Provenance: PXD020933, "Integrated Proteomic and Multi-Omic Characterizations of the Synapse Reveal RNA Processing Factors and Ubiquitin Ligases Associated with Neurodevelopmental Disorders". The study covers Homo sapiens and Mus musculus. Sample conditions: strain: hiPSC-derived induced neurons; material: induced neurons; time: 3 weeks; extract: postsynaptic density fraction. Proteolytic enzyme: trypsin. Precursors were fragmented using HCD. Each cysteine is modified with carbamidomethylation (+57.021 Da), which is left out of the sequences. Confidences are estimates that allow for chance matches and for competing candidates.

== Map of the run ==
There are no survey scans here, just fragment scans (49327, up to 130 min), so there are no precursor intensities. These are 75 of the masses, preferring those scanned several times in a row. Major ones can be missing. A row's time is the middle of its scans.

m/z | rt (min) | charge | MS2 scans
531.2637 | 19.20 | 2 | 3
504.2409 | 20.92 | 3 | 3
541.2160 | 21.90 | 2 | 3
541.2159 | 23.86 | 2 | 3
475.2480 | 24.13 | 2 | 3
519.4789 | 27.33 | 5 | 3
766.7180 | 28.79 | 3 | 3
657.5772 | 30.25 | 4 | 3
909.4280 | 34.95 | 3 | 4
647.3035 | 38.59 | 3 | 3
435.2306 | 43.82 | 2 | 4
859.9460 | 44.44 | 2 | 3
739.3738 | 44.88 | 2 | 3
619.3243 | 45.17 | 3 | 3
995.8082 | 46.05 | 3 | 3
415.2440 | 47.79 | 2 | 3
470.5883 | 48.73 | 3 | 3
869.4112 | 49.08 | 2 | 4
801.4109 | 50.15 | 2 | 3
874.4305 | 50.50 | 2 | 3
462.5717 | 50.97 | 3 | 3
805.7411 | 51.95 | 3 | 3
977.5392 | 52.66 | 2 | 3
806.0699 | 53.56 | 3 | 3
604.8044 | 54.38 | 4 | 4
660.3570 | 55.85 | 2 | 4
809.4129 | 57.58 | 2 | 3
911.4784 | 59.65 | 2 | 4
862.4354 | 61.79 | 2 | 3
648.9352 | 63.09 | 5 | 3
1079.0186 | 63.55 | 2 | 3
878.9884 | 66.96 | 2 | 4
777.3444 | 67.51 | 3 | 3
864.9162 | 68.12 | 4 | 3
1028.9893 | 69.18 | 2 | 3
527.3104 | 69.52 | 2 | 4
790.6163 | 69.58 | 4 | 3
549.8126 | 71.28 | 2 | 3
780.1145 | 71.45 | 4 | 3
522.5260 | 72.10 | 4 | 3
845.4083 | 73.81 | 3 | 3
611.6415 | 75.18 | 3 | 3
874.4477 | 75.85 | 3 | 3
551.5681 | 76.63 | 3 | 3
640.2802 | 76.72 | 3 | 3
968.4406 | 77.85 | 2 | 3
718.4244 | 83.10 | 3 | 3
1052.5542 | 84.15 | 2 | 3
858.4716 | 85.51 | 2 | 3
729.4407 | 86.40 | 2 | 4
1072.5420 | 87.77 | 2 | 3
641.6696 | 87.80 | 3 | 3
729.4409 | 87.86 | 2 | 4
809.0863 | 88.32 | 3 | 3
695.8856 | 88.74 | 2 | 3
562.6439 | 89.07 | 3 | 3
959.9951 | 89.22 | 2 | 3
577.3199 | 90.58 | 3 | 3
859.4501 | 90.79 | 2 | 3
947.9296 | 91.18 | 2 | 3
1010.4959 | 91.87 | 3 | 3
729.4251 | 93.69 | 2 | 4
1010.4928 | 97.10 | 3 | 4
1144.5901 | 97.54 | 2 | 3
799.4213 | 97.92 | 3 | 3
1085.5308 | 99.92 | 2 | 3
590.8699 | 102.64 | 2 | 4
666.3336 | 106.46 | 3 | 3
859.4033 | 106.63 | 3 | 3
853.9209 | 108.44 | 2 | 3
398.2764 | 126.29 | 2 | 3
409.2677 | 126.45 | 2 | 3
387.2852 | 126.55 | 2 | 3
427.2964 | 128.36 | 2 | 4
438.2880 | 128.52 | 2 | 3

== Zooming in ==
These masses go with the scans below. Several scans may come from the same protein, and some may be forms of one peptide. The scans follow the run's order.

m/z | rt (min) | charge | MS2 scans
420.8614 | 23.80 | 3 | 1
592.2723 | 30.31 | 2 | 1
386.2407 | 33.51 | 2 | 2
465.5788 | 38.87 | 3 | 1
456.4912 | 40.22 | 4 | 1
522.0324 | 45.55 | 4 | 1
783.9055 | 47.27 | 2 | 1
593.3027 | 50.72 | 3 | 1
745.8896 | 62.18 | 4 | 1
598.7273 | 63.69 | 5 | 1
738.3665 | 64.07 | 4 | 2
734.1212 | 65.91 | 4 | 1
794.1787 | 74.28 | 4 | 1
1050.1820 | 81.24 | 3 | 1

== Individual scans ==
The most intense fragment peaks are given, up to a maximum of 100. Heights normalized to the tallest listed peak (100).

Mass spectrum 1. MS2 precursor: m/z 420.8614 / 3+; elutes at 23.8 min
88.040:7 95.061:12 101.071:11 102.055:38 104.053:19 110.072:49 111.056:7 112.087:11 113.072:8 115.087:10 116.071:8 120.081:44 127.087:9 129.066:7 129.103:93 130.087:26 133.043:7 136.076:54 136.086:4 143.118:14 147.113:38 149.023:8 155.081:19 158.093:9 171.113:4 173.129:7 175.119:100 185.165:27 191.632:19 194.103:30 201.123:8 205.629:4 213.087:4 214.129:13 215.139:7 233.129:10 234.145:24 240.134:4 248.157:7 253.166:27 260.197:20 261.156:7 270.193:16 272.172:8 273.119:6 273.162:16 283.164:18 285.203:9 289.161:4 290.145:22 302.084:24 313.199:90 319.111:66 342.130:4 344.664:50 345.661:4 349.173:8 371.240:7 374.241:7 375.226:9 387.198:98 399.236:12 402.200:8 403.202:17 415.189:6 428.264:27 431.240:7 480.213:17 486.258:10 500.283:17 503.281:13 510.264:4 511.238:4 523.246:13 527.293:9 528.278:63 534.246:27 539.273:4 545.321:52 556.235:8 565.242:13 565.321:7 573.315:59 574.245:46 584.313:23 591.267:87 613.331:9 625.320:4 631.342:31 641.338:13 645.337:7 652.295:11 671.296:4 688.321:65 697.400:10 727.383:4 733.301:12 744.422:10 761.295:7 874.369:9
ID: TEDNLPGEETR
Confidence in the match: speculative, 30%
Alternative assignments: [+26.0157]-NVFM[+15.9949]YGCSIK, speculative, 5%
Assignments (top candidate):
* 175.119 = y1
* 387.198 = y3-H2O
* 591.267 = y5
* 688.321 = y6
* 344.664 = y6++
* 574.245 = y5-NH3
* 102.055 = immonium E
* 194.103 = y3-H2O++
* 534.246 = y4
* 112.087 = immonium R-NH3
* 652.295 = b6-H2O
* 158.093 = y1-NH3
* 213.087 = b2-H2O
* 671.296 = y6-NH3

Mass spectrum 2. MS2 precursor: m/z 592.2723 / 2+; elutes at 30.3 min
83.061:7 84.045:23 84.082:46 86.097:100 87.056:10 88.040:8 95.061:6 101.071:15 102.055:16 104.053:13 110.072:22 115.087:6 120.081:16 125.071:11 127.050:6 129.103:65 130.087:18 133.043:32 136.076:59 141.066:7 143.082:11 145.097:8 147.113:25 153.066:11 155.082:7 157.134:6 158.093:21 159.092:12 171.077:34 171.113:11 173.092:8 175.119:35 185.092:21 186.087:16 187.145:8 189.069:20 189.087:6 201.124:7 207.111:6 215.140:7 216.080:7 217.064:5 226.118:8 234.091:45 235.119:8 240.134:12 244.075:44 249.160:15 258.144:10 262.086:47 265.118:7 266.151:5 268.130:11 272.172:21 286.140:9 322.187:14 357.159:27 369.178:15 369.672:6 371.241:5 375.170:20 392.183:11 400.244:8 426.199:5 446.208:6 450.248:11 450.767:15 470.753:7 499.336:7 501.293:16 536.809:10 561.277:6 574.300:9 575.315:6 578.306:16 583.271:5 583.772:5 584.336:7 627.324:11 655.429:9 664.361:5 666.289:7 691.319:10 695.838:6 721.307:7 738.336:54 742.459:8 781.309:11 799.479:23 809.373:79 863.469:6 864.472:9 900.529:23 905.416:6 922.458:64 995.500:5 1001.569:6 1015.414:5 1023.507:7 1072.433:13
ID: CTLACQQFR
Confidence in the match: firm, 99%
Assignments:
* 86.097 = immonium L/I
* 809.373 = y6
* 922.458 = y7
* 738.336 = y5
* 262.086 = b2
* 234.091 = a2
* 244.075 = b2-H2O
* 175.119 = y1
* 133.043 = a1
* 357.159 = b3-H2O
* 84.045 = immonium Q-NH3
* 158.093 = y1-NH3
* 375.170 = b3
* 578.306 = y4
* 120.081 = immonium F
* 101.071 = immonium Q
* 322.187 = y2
* 450.248 = y3
* 187.145 = internal-TL-CO
* 215.140 = internal-TL
* 721.307 = y5-NH3
* 1023.507 = y8
* 446.208 = b4
* 369.672 = y5++
* 561.277 = y4-NH3
* 583.772 = parent-H2O++ iso1
* 583.271 = parent-H2O++

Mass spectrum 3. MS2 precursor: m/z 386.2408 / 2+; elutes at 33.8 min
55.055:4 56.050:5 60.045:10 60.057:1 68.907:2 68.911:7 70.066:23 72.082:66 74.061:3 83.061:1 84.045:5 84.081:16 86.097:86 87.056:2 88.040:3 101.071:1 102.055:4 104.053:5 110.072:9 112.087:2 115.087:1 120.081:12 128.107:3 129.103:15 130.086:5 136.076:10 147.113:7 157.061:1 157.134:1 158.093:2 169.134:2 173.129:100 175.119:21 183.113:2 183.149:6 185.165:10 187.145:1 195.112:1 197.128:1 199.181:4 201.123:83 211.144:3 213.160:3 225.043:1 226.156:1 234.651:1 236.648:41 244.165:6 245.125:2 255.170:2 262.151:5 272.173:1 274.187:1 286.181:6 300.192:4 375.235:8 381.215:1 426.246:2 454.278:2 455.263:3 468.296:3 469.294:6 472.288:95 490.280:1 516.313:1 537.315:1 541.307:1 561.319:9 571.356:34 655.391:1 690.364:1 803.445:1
ID: SIVPISR
Confidence in the match: fair, 70%
Assignments:
* 173.129 = a2
* 472.288 = y4
* 86.097 = immonium L/I
* 201.123 = b2
* 72.082 = immonium V
* 236.648 = y4++
* 571.356 = y5
* 70.066 = immonium P
* 175.119 = y1
* 185.165 = internal-IV-CO
* 60.045 = a1
* 375.235 = y3
* 183.149 = internal-PI-CO
* 286.181 = y5++
* 262.151 = y2
* 300.192 = b3
* 211.144 = internal-PI
* 213.160 = internal-IV
* 455.263 = y4-NH3
* 245.125 = y2-NH3
* 169.134 = internal-VP-CO
* 158.093 = y1-NH3
* 454.278 = y4-H2O
* 112.087 = immonium R-NH3
* 183.113 = b2-H2O
* 197.128 = internal-VP

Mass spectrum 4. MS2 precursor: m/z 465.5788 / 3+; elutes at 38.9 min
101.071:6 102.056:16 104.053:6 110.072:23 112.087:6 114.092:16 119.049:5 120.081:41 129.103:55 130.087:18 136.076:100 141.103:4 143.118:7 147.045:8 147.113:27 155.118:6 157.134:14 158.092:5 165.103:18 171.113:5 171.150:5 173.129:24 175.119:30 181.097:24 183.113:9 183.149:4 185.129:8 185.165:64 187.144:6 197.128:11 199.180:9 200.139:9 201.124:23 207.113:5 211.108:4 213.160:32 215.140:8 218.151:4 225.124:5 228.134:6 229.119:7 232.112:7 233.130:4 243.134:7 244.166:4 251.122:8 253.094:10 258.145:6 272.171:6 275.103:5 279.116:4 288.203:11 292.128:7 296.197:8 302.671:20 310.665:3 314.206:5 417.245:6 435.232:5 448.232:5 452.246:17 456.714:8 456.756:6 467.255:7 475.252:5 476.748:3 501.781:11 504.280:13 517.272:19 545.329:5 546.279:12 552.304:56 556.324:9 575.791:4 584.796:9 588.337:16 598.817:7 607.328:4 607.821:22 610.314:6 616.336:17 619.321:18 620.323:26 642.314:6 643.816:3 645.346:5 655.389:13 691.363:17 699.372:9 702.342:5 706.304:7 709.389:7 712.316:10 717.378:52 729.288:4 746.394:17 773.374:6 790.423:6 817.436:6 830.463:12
ID: YQTVIADICRR
Confidence in the match: firm, 99%
Assignments:
* 136.076 = immonium Y
* 552.304 = y9++
* 175.119 = y1
* 607.821 = y10-NH3++
* 302.671 = y4++
* 616.336 = y10++
* 452.246 = y7++
* 501.781 = y8++
* 296.197 = internal-TVI-H2O
* 292.128 = b2
* 773.374 = b7-H2O
* 112.087 = immonium R-NH3
* 101.071 = immonium Q
* 702.342 = y5-NH3
* 275.103 = b2-NH3
* 314.206 = internal-TVI
* 158.092 = y1-NH3
* 607.328 = y10-H2O++

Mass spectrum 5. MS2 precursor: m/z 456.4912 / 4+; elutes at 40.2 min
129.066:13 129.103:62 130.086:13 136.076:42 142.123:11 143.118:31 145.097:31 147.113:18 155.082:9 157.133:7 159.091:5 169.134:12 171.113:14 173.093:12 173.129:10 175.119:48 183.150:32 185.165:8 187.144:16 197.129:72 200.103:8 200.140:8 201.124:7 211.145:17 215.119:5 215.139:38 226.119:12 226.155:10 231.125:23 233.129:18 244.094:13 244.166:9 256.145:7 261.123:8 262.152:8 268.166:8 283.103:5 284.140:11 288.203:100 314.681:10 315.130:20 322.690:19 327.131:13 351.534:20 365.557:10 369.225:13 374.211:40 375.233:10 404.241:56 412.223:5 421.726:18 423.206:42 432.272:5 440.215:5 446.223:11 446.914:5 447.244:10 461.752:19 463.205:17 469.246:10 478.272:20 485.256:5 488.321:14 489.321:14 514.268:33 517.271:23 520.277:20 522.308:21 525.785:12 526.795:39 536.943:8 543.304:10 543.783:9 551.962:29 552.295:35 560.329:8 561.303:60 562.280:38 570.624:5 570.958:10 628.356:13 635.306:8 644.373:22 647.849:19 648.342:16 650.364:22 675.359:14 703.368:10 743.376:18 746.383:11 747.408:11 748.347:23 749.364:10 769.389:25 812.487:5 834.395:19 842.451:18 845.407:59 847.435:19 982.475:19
ID: ITADQALKHPWVCQR
Confidence in the match: firm, 99%
Assignments:
* 197.129 = b2-H2O
* 845.407 = y6
* 175.119 = y1
* 423.206 = y6++
* 562.280 = y4
* 215.139 = b2
* 769.389 = y12++
* 748.347 = y5
* 315.130 = internal-ADQ
* 982.475 = y7
* 647.849 = y10++
* 463.205 = y3
* 187.144 = a2
* 703.368 = y11-NH3++
* 268.166 = b3-H2O
* 536.943 = y13+++
* 570.624 = y14+++
* 159.091 = immonium W

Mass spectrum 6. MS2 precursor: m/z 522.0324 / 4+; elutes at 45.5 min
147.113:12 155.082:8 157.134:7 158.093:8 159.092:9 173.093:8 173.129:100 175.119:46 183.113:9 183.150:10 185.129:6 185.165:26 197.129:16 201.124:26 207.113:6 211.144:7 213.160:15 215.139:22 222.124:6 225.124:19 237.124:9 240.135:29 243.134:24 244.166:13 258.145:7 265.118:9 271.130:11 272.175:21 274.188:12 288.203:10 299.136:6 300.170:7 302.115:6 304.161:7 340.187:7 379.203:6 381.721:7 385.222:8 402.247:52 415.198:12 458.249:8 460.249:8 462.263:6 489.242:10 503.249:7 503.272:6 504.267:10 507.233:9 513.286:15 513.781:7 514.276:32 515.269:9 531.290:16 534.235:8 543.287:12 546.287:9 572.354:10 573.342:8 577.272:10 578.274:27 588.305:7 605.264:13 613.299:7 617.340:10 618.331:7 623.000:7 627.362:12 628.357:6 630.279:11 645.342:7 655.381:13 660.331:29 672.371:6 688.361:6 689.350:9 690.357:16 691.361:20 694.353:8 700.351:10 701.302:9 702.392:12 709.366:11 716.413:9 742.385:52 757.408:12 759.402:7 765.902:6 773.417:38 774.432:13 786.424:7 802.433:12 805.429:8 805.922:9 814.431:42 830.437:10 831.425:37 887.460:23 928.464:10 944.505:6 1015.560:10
ID: SLEKPLECIKGEEGIQVR
Confidence in the match: firm, 99%
Assignments:
* 173.129 = a2
* 402.247 = y3
* 175.119 = y1
* 814.431 = y14++
* 201.124 = b2
* 887.460 = y8
* 274.188 = y2
* 543.287 = y14+++
* 709.366 = y12++
* 830.437 = y7
* 1015.560 = y9
* 572.354 = y5
* 700.351 = y12-H2O++
* 805.922 = y14-NH3++
* 183.113 = b2-H2O
* 158.093 = y1-NH3
* 385.222 = y3-NH3
* 805.429 = y14-H2O++
* 613.299 = internal-PLECI
* 340.187 = internal-PLE
* 765.902 = y13++

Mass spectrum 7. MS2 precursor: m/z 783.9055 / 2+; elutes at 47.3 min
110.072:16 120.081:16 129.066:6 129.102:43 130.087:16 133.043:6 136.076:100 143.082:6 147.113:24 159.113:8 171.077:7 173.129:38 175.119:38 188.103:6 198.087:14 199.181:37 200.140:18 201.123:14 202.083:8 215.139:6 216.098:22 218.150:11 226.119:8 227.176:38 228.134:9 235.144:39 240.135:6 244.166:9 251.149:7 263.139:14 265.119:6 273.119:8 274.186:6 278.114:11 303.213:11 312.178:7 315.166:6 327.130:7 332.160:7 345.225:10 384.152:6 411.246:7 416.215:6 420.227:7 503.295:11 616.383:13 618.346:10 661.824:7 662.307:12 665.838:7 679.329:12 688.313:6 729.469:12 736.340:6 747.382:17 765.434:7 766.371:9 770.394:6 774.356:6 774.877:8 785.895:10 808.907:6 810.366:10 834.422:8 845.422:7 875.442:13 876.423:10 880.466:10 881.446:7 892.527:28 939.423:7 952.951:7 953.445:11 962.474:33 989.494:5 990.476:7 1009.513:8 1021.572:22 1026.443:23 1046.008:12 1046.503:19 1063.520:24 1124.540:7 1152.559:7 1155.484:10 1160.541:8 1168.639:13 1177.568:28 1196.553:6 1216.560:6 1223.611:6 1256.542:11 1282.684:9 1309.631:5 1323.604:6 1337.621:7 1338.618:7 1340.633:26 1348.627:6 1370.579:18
ID: ILYNTSQECLAVR
Confidence in the match: firm, 99%
Assignments:
* 136.076 = immonium Y
* 227.176 = b2
* 175.119 = y1
* 199.181 = a2
* 962.474 = y8
* 1177.568 = y10
* 1340.633 = y11
* 1063.520 = y9
* 1046.503 = y9-NH3
* 747.382 = y6
* 875.442 = y7
* 662.307 = y11-NH3++
* 618.346 = y5
* 345.225 = y3
* 1160.541 = y10-NH3
* 133.043 = immonium C(cam)
* 274.186 = y2
* 1323.604 = y11-NH3

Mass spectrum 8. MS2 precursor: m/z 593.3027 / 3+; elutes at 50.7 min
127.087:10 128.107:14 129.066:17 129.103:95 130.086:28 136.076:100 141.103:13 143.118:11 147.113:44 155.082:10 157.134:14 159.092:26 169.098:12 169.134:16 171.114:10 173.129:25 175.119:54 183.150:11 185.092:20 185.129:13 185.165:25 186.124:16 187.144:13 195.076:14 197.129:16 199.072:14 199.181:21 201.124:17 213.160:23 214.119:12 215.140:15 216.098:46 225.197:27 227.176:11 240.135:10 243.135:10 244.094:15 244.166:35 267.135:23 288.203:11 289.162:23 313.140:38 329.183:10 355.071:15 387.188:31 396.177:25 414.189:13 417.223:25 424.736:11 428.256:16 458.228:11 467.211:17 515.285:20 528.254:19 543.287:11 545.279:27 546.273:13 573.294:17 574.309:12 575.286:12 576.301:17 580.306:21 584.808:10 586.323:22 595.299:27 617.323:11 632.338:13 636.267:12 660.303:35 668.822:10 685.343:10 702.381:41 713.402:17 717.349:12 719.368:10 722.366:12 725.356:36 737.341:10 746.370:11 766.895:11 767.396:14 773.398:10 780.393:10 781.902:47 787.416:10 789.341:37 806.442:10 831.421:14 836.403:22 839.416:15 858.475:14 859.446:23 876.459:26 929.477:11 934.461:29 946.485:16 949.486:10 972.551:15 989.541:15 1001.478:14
ID: TNIIRDYLEDQQGGR
Confidence in the match: firm, 99%
Assignments:
* 136.076 = immonium Y
* 175.119 = y1
* 781.902 = y13++
* 216.098 = b2
* 789.341 = y7
* 725.356 = y12++
* 660.303 = y6
* 545.279 = y5
* 876.459 = b7
* 417.223 = y4
* 289.162 = y3
* 528.254 = y5-NH3
* 713.402 = b6
* 989.541 = b8
* 199.072 = b2-NH3
* 329.183 = b3
* 773.398 = y13-NH3++
* 668.822 = y11++

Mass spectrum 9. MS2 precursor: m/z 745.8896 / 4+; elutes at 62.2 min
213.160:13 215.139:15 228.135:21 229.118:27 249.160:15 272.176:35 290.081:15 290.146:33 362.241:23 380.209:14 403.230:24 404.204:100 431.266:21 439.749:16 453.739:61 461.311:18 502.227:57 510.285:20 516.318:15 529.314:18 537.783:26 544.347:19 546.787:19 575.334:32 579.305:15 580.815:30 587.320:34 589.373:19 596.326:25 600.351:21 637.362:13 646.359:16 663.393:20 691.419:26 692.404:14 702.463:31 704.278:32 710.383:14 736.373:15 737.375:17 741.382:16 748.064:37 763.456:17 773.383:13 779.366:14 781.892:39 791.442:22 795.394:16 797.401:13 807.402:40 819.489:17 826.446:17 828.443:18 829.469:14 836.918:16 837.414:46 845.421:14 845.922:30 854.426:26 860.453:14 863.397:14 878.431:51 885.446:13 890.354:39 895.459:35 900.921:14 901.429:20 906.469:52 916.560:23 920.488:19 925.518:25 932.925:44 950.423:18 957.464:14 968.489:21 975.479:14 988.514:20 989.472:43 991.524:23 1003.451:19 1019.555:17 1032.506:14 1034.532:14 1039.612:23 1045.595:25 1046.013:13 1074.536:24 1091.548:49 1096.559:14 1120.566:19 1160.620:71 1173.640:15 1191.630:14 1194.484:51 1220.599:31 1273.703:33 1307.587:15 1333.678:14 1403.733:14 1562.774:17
ID: EVVKHPSVESVVQCEIDEDVIQVSKK
Confidence in the match: good, 95%
Assignments:
* 1160.620 = y10
* 837.414 = y14-NH3++
* 781.892 = y13++
* 895.459 = y15++
* 587.320 = b11-H2O++
* 1273.703 = y11
* 575.334 = b5-H2O
* 702.463 = y6
* 845.922 = y14++
* 580.815 = y10++
* 229.118 = b2
* 537.783 = b10-H2O++
* 854.426 = b15++
* 596.326 = b11++
* 1045.595 = y9
* 362.241 = y3
* 916.560 = y8
* 968.489 = b17++
* 988.514 = y17++
* 589.373 = y5
* 546.787 = b10++
* 461.311 = y4
* 1562.774 = y13
* 836.918 = y14-H2O++
* 741.382 = parent-H2O++++
* 1173.640 = b11-H2O
* 1191.630 = b11
* 380.209 = b7-H2O++
* 845.421 = b15-H2O++
* 773.383 = y13-NH3++
* 637.362 = y11++

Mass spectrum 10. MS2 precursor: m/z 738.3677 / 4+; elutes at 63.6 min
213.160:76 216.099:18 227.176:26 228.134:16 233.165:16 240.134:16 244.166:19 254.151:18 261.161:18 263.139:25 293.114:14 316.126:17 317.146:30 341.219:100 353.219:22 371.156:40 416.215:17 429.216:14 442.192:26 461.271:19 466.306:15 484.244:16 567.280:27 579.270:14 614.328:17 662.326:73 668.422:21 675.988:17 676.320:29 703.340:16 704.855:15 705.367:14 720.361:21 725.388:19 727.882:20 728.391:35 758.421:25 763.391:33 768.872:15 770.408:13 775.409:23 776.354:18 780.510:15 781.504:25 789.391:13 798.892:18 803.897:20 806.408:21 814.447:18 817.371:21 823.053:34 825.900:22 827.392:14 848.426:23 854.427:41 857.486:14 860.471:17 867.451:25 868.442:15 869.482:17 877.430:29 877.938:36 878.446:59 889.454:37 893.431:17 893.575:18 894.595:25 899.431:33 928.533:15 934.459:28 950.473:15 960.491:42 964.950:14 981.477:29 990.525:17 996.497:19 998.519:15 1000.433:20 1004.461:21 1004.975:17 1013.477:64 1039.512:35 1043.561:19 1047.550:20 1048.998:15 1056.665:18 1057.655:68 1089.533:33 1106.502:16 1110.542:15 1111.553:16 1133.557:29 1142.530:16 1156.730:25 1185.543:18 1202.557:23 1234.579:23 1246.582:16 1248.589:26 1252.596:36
ID: VIISAPSADAPMFVM[+15.9949]GVN[+0.9840]HEKYDNSLK
Confidence in the match: firm, 98%
Assignments:
* 213.160 = b2
* 1013.477 = y17++
* 371.156 = internal-PSAD
* 823.053 = y22+++
* 899.431 = y15++
* 676.320 = y17+++ iso1
* 1133.557 = y9
* 981.477 = y17-CH4SO++
* 567.280 = y9++
* 1248.589 = y10
* 442.192 = internal-PSADA
* 867.451 = y7
* 825.900 = y14++
* 817.371 = y14-NH3++
* 1004.461 = y17-H2O++
* 996.497 = y8
* 461.271 = y4
* 776.354 = y13++
* 1185.543 = y21++
* 675.988 = y17+++
* 1004.975 = y17-NH3++
* 1106.502 = y19++
* 1048.998 = y18++
* 466.306 = b5-H2O
* 964.950 = y16++

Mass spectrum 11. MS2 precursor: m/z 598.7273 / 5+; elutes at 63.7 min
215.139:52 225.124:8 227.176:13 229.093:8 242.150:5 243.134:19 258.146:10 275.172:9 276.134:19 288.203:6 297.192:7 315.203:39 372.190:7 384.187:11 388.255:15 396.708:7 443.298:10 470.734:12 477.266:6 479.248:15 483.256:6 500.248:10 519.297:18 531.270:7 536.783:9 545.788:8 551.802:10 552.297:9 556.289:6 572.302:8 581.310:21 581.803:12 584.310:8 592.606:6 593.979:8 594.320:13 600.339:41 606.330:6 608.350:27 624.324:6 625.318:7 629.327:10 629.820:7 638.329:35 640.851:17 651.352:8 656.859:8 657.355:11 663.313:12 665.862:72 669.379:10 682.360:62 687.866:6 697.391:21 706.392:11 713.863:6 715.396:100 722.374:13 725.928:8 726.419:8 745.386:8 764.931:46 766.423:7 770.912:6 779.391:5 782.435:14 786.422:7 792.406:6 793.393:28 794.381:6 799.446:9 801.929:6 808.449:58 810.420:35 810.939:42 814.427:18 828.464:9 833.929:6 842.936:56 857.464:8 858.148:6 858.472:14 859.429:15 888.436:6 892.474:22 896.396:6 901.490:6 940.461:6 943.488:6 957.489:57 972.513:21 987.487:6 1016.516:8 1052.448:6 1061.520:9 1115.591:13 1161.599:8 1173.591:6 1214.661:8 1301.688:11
ID: LTGM[+15.9949]AFRVPTANVSVVDLTCRLEKPAK
Confidence in the match: firm, 99%
Assignments:
* 715.396 = y12++
* 665.862 = y11++
* 808.449 = y14++
* 215.139 = b2
* 764.931 = y13++
* 315.203 = y3
* 638.329 = b12++
* 608.350 = y10++
* 892.474 = b8
* 581.310 = b11++
* 243.134 = internal-LE
* 722.374 = b14-H2O++
* 657.355 = y11-NH3++
* 706.392 = y12-H2O++
* 384.187 = internal-PTAN
* 258.146 = internal-EK
* 443.298 = y4
* 551.802 = y9++
* 629.327 = b12-H2O++
* 799.446 = y14-H2O++
* 536.783 = b10-H2O++
* 1161.599 = b11
* 225.124 = internal-LE-H2O
* 656.859 = y11-H2O++
* 545.788 = b10++
* 572.302 = b11-H2O++
* 629.820 = b12-NH3++
* 297.192 = y3-H2O
* 372.190 = internal-ANVS
* 531.270 = internal-LTCR
* 687.866 = b13++
* 483.256 = internal-PTANV
* 477.266 = y12+++

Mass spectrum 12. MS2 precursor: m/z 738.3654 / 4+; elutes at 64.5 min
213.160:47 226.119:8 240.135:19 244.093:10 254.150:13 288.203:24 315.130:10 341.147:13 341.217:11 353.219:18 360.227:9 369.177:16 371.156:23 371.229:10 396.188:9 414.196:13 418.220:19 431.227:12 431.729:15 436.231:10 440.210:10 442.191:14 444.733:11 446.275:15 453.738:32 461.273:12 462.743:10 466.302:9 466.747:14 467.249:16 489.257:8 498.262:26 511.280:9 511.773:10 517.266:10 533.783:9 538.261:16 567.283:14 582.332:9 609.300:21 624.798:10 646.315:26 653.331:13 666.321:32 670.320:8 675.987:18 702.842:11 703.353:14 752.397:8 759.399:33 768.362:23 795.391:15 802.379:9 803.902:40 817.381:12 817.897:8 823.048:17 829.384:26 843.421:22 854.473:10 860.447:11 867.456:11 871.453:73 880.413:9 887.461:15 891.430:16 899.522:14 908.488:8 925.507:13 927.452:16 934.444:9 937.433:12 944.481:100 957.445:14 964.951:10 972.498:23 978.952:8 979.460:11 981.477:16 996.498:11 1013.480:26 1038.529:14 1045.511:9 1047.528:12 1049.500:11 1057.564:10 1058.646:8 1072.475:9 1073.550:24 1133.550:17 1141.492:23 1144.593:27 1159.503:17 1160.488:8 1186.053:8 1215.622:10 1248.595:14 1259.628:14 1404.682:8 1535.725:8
Same precursor as scan 10. A modification may sit on another residue here, which would move the fragments between the two sites. Shared peaks include scan 10's y8, y9, y9++, y10, y16++, y17++, y17+++ and y22+++.
ID: VIISAPSADAPM[+15.9949]FVMGVN[+0.9840]HEKYDNSLK
Confidence in the match: firm, 99%
Assignments:
* 213.160 = b2
* 1013.480 = y17++
* 768.362 = y13++
* 371.156 = internal-PSAD
* 675.987 = y17+++
* 1133.550 = y9
* 823.048 = y22+++
* 891.430 = y15++
* 981.477 = y17-CH4SO++
* 442.191 = internal-PSADA
* 567.283 = y9++
* 1248.595 = y10
* 925.507 = b10
* 461.273 = y4
* 996.498 = y8
* 702.842 = y12++
* 867.456 = y7
* 624.798 = y10++
* 854.473 = b9
* 964.951 = y16++
* 466.302 = b5-H2O
* 817.897 = y14++
* 1404.682 = y12
* 1535.725 = y13

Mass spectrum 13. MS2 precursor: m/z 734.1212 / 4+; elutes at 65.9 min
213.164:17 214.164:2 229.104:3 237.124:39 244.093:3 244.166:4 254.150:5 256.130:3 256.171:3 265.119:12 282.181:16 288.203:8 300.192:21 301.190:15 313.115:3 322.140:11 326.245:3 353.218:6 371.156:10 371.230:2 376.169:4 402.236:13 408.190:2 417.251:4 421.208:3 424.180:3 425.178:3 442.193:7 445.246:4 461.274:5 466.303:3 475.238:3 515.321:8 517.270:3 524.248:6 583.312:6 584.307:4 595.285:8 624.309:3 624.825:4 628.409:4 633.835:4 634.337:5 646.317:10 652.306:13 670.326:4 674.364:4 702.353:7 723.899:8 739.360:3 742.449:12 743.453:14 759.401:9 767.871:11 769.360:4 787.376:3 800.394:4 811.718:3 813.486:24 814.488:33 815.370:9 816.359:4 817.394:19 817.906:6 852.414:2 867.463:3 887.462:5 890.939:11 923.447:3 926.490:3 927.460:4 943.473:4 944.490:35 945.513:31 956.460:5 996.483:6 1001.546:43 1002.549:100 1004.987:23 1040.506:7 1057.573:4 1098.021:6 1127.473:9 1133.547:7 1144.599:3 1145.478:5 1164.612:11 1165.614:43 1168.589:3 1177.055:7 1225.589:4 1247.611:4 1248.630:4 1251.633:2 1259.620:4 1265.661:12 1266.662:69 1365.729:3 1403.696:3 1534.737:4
Relative to scan 12, the neutral mass is about 16.98 Da lighter. Shared peaks include scan 12's b2, y4, y7 and y9. Shifted by that mass, divided by the ion's charge: scan 12's y16++ to 956.460, y17++ to 1004.987, y17+++ to 670.326.
ID: VIISAPSADAPMFVMGVNHEKYDNSLK
Confidence in the match: firm, 99%
Assignments:
* 1004.987 = y17++
* 213.164 = b2
* 890.939 = y15++
* 767.871 = y13++
* 702.353 = y12++
* 1133.547 = y9
* 1177.055 = y21++
* 1040.506 = y18++
* 1098.021 = y19++
* 956.460 = y16++
* 461.274 = y4
* 670.326 = y17+++
* 1247.611 = y10
* 1225.589 = y22++
* 1534.737 = y13
* 466.303 = b5-H2O
* 1403.696 = y12
* 624.309 = y10++
* 867.463 = y7
* 739.360 = y6
* 326.245 = b3
Another precursor seems to contribute: HSAEVAGYQDSIGQLENDLR, charge 3, m/z 734.69; its peaks: y2 288.203, b4 425.178, b5 524.248, b6 595.285, y5 646.317, b7 652.306, y6 759.401, b8 815.370, y7 887.462, y9 1057.573, y10 1144.599, y11 1259.620

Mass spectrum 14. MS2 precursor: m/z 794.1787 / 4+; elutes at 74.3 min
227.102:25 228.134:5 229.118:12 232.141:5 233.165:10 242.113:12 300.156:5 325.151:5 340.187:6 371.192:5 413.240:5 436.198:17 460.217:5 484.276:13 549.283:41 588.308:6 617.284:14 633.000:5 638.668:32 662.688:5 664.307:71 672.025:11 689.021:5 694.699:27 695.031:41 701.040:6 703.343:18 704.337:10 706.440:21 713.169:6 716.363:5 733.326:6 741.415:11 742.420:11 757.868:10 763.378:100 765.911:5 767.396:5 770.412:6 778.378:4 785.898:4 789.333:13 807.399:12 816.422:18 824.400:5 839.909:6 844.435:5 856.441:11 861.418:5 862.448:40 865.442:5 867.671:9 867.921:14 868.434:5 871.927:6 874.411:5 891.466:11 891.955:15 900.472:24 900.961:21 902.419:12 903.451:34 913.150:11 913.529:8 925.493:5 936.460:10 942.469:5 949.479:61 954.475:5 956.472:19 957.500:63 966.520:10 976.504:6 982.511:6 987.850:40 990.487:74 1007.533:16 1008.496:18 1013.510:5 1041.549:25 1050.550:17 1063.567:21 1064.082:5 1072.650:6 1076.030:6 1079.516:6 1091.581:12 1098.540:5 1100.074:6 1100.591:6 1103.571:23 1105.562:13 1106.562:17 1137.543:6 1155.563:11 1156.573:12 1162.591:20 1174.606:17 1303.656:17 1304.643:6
ID: VIPELNGKLTGM[+15.9949]AFRVPTANVSVVDLTCR
Confidence in the match: good, 90%
Assignments:
* 763.378 = y6
* 664.307 = y5
* 949.479 = y8
* 549.283 = y4
* 987.850 = y27+++
* 862.448 = y7
* 1063.567 = b20++
* 1162.591 = y10
* 436.198 = y3
* 1105.562 = y20++
* 340.187 = internal-IPE
* 716.363 = y13++
* 844.435 = y7-H2O
* 765.911 = y14++

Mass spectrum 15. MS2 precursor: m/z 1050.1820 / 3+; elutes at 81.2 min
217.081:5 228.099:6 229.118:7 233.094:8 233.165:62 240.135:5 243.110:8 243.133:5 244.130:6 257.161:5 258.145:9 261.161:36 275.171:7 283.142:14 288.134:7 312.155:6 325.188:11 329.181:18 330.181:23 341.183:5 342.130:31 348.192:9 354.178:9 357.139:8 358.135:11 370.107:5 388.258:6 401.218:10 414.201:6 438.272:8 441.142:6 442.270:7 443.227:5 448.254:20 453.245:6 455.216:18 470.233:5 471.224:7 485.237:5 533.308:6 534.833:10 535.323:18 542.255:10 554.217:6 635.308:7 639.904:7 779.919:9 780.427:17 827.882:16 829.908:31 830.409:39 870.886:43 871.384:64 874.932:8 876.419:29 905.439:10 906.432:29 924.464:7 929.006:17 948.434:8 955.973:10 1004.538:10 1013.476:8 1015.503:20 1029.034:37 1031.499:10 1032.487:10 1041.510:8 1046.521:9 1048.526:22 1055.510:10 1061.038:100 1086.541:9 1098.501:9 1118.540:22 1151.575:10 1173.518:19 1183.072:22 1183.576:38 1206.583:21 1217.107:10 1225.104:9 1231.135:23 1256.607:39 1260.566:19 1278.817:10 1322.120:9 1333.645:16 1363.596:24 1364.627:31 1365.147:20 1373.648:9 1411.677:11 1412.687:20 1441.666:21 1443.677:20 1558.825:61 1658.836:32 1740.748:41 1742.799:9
ID: LFSASEFEDPLVGEDTERANSM[+15.9949]GLFLQK via the M+2 peak
Confidence in the match: good, 90%
Assignments:
* 1061.038 = y19++
* 233.165 = a2
* 1256.607 = y22++
* 1183.576 = y21++ iso1
* 1029.034 = y19-CH4SO++
* 261.161 = b2
* 342.130 = internal-EDP
* 1364.627 = y24++
* 906.432 = y16++
* 330.181 = b3-H2O
* 1118.540 = y20++
* 1183.072 = y21++
* 1443.677 = y26++
* 535.323 = y4
* 455.216 = internal-EDPL
* 1411.677 = y26-CH4SO++
* 401.218 = b4-H2O
* 955.973 = y17++
* 258.145 = y2-NH3
* 348.192 = b3
* 275.171 = y2
* 635.308 = b6
* 388.258 = y3
* 257.161 = y2-H2O

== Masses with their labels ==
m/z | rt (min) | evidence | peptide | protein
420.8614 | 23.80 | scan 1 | TEDNLPGEETR (only a guess) | -
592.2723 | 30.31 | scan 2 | CTLACQQFR | RP2
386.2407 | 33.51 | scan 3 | SIVPISR (uncertain) | RP2, if the peptide is right
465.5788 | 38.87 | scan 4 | YQTVIADICRR | FDFT1
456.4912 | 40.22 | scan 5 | ITADQALKHPWVCQR | CAMK2G
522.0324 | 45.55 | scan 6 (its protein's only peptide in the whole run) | SLEKPLECIKGEEGIQVR | THSD7A (rests on one peptide)
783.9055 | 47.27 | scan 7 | ILYNTSQECLAVR | AGTPBP1
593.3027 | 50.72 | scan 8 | TNIIRDYLEDQQGGR | FDFT1
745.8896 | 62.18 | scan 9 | EVVKHPSVESVVQCEIDEDVIQVSKK | SRM
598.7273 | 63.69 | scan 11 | LTGM[+15.9949]AFRVPTANVSVVDLTCRLEKPAK | GAPDH
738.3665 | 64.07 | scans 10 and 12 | VIISAPSADAPM[+15.9949]FVMGVN[+0.9840]HEKYDNSLK | GAPDH
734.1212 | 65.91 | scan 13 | VIISAPSADAPMFVMGVNHEKYDNSLK | GAPDH
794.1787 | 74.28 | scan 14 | VIPELNGKLTGM[+15.9949]AFRVPTANVSVVDLTCR | GAPDH
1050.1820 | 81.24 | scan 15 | LFSASEFEDPLVGEDTERANSM[+15.9949]GLFLQK via the M+2 peak | FDFT1

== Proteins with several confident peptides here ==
- Scans 4, 8 and 15: 3 peptides of Squalene synthase (FDFT1, P37268). These scans cover residues 139-149 and 186-228 of its 417 residues.
- Scans 10, 11, 12, 13 and 14: 3 peptides of Glyceraldehyde-3-phosphate dehydrogenase (GAPDH, P04406). These scans cover residues 119-145 and 220-254 of its 335 residues.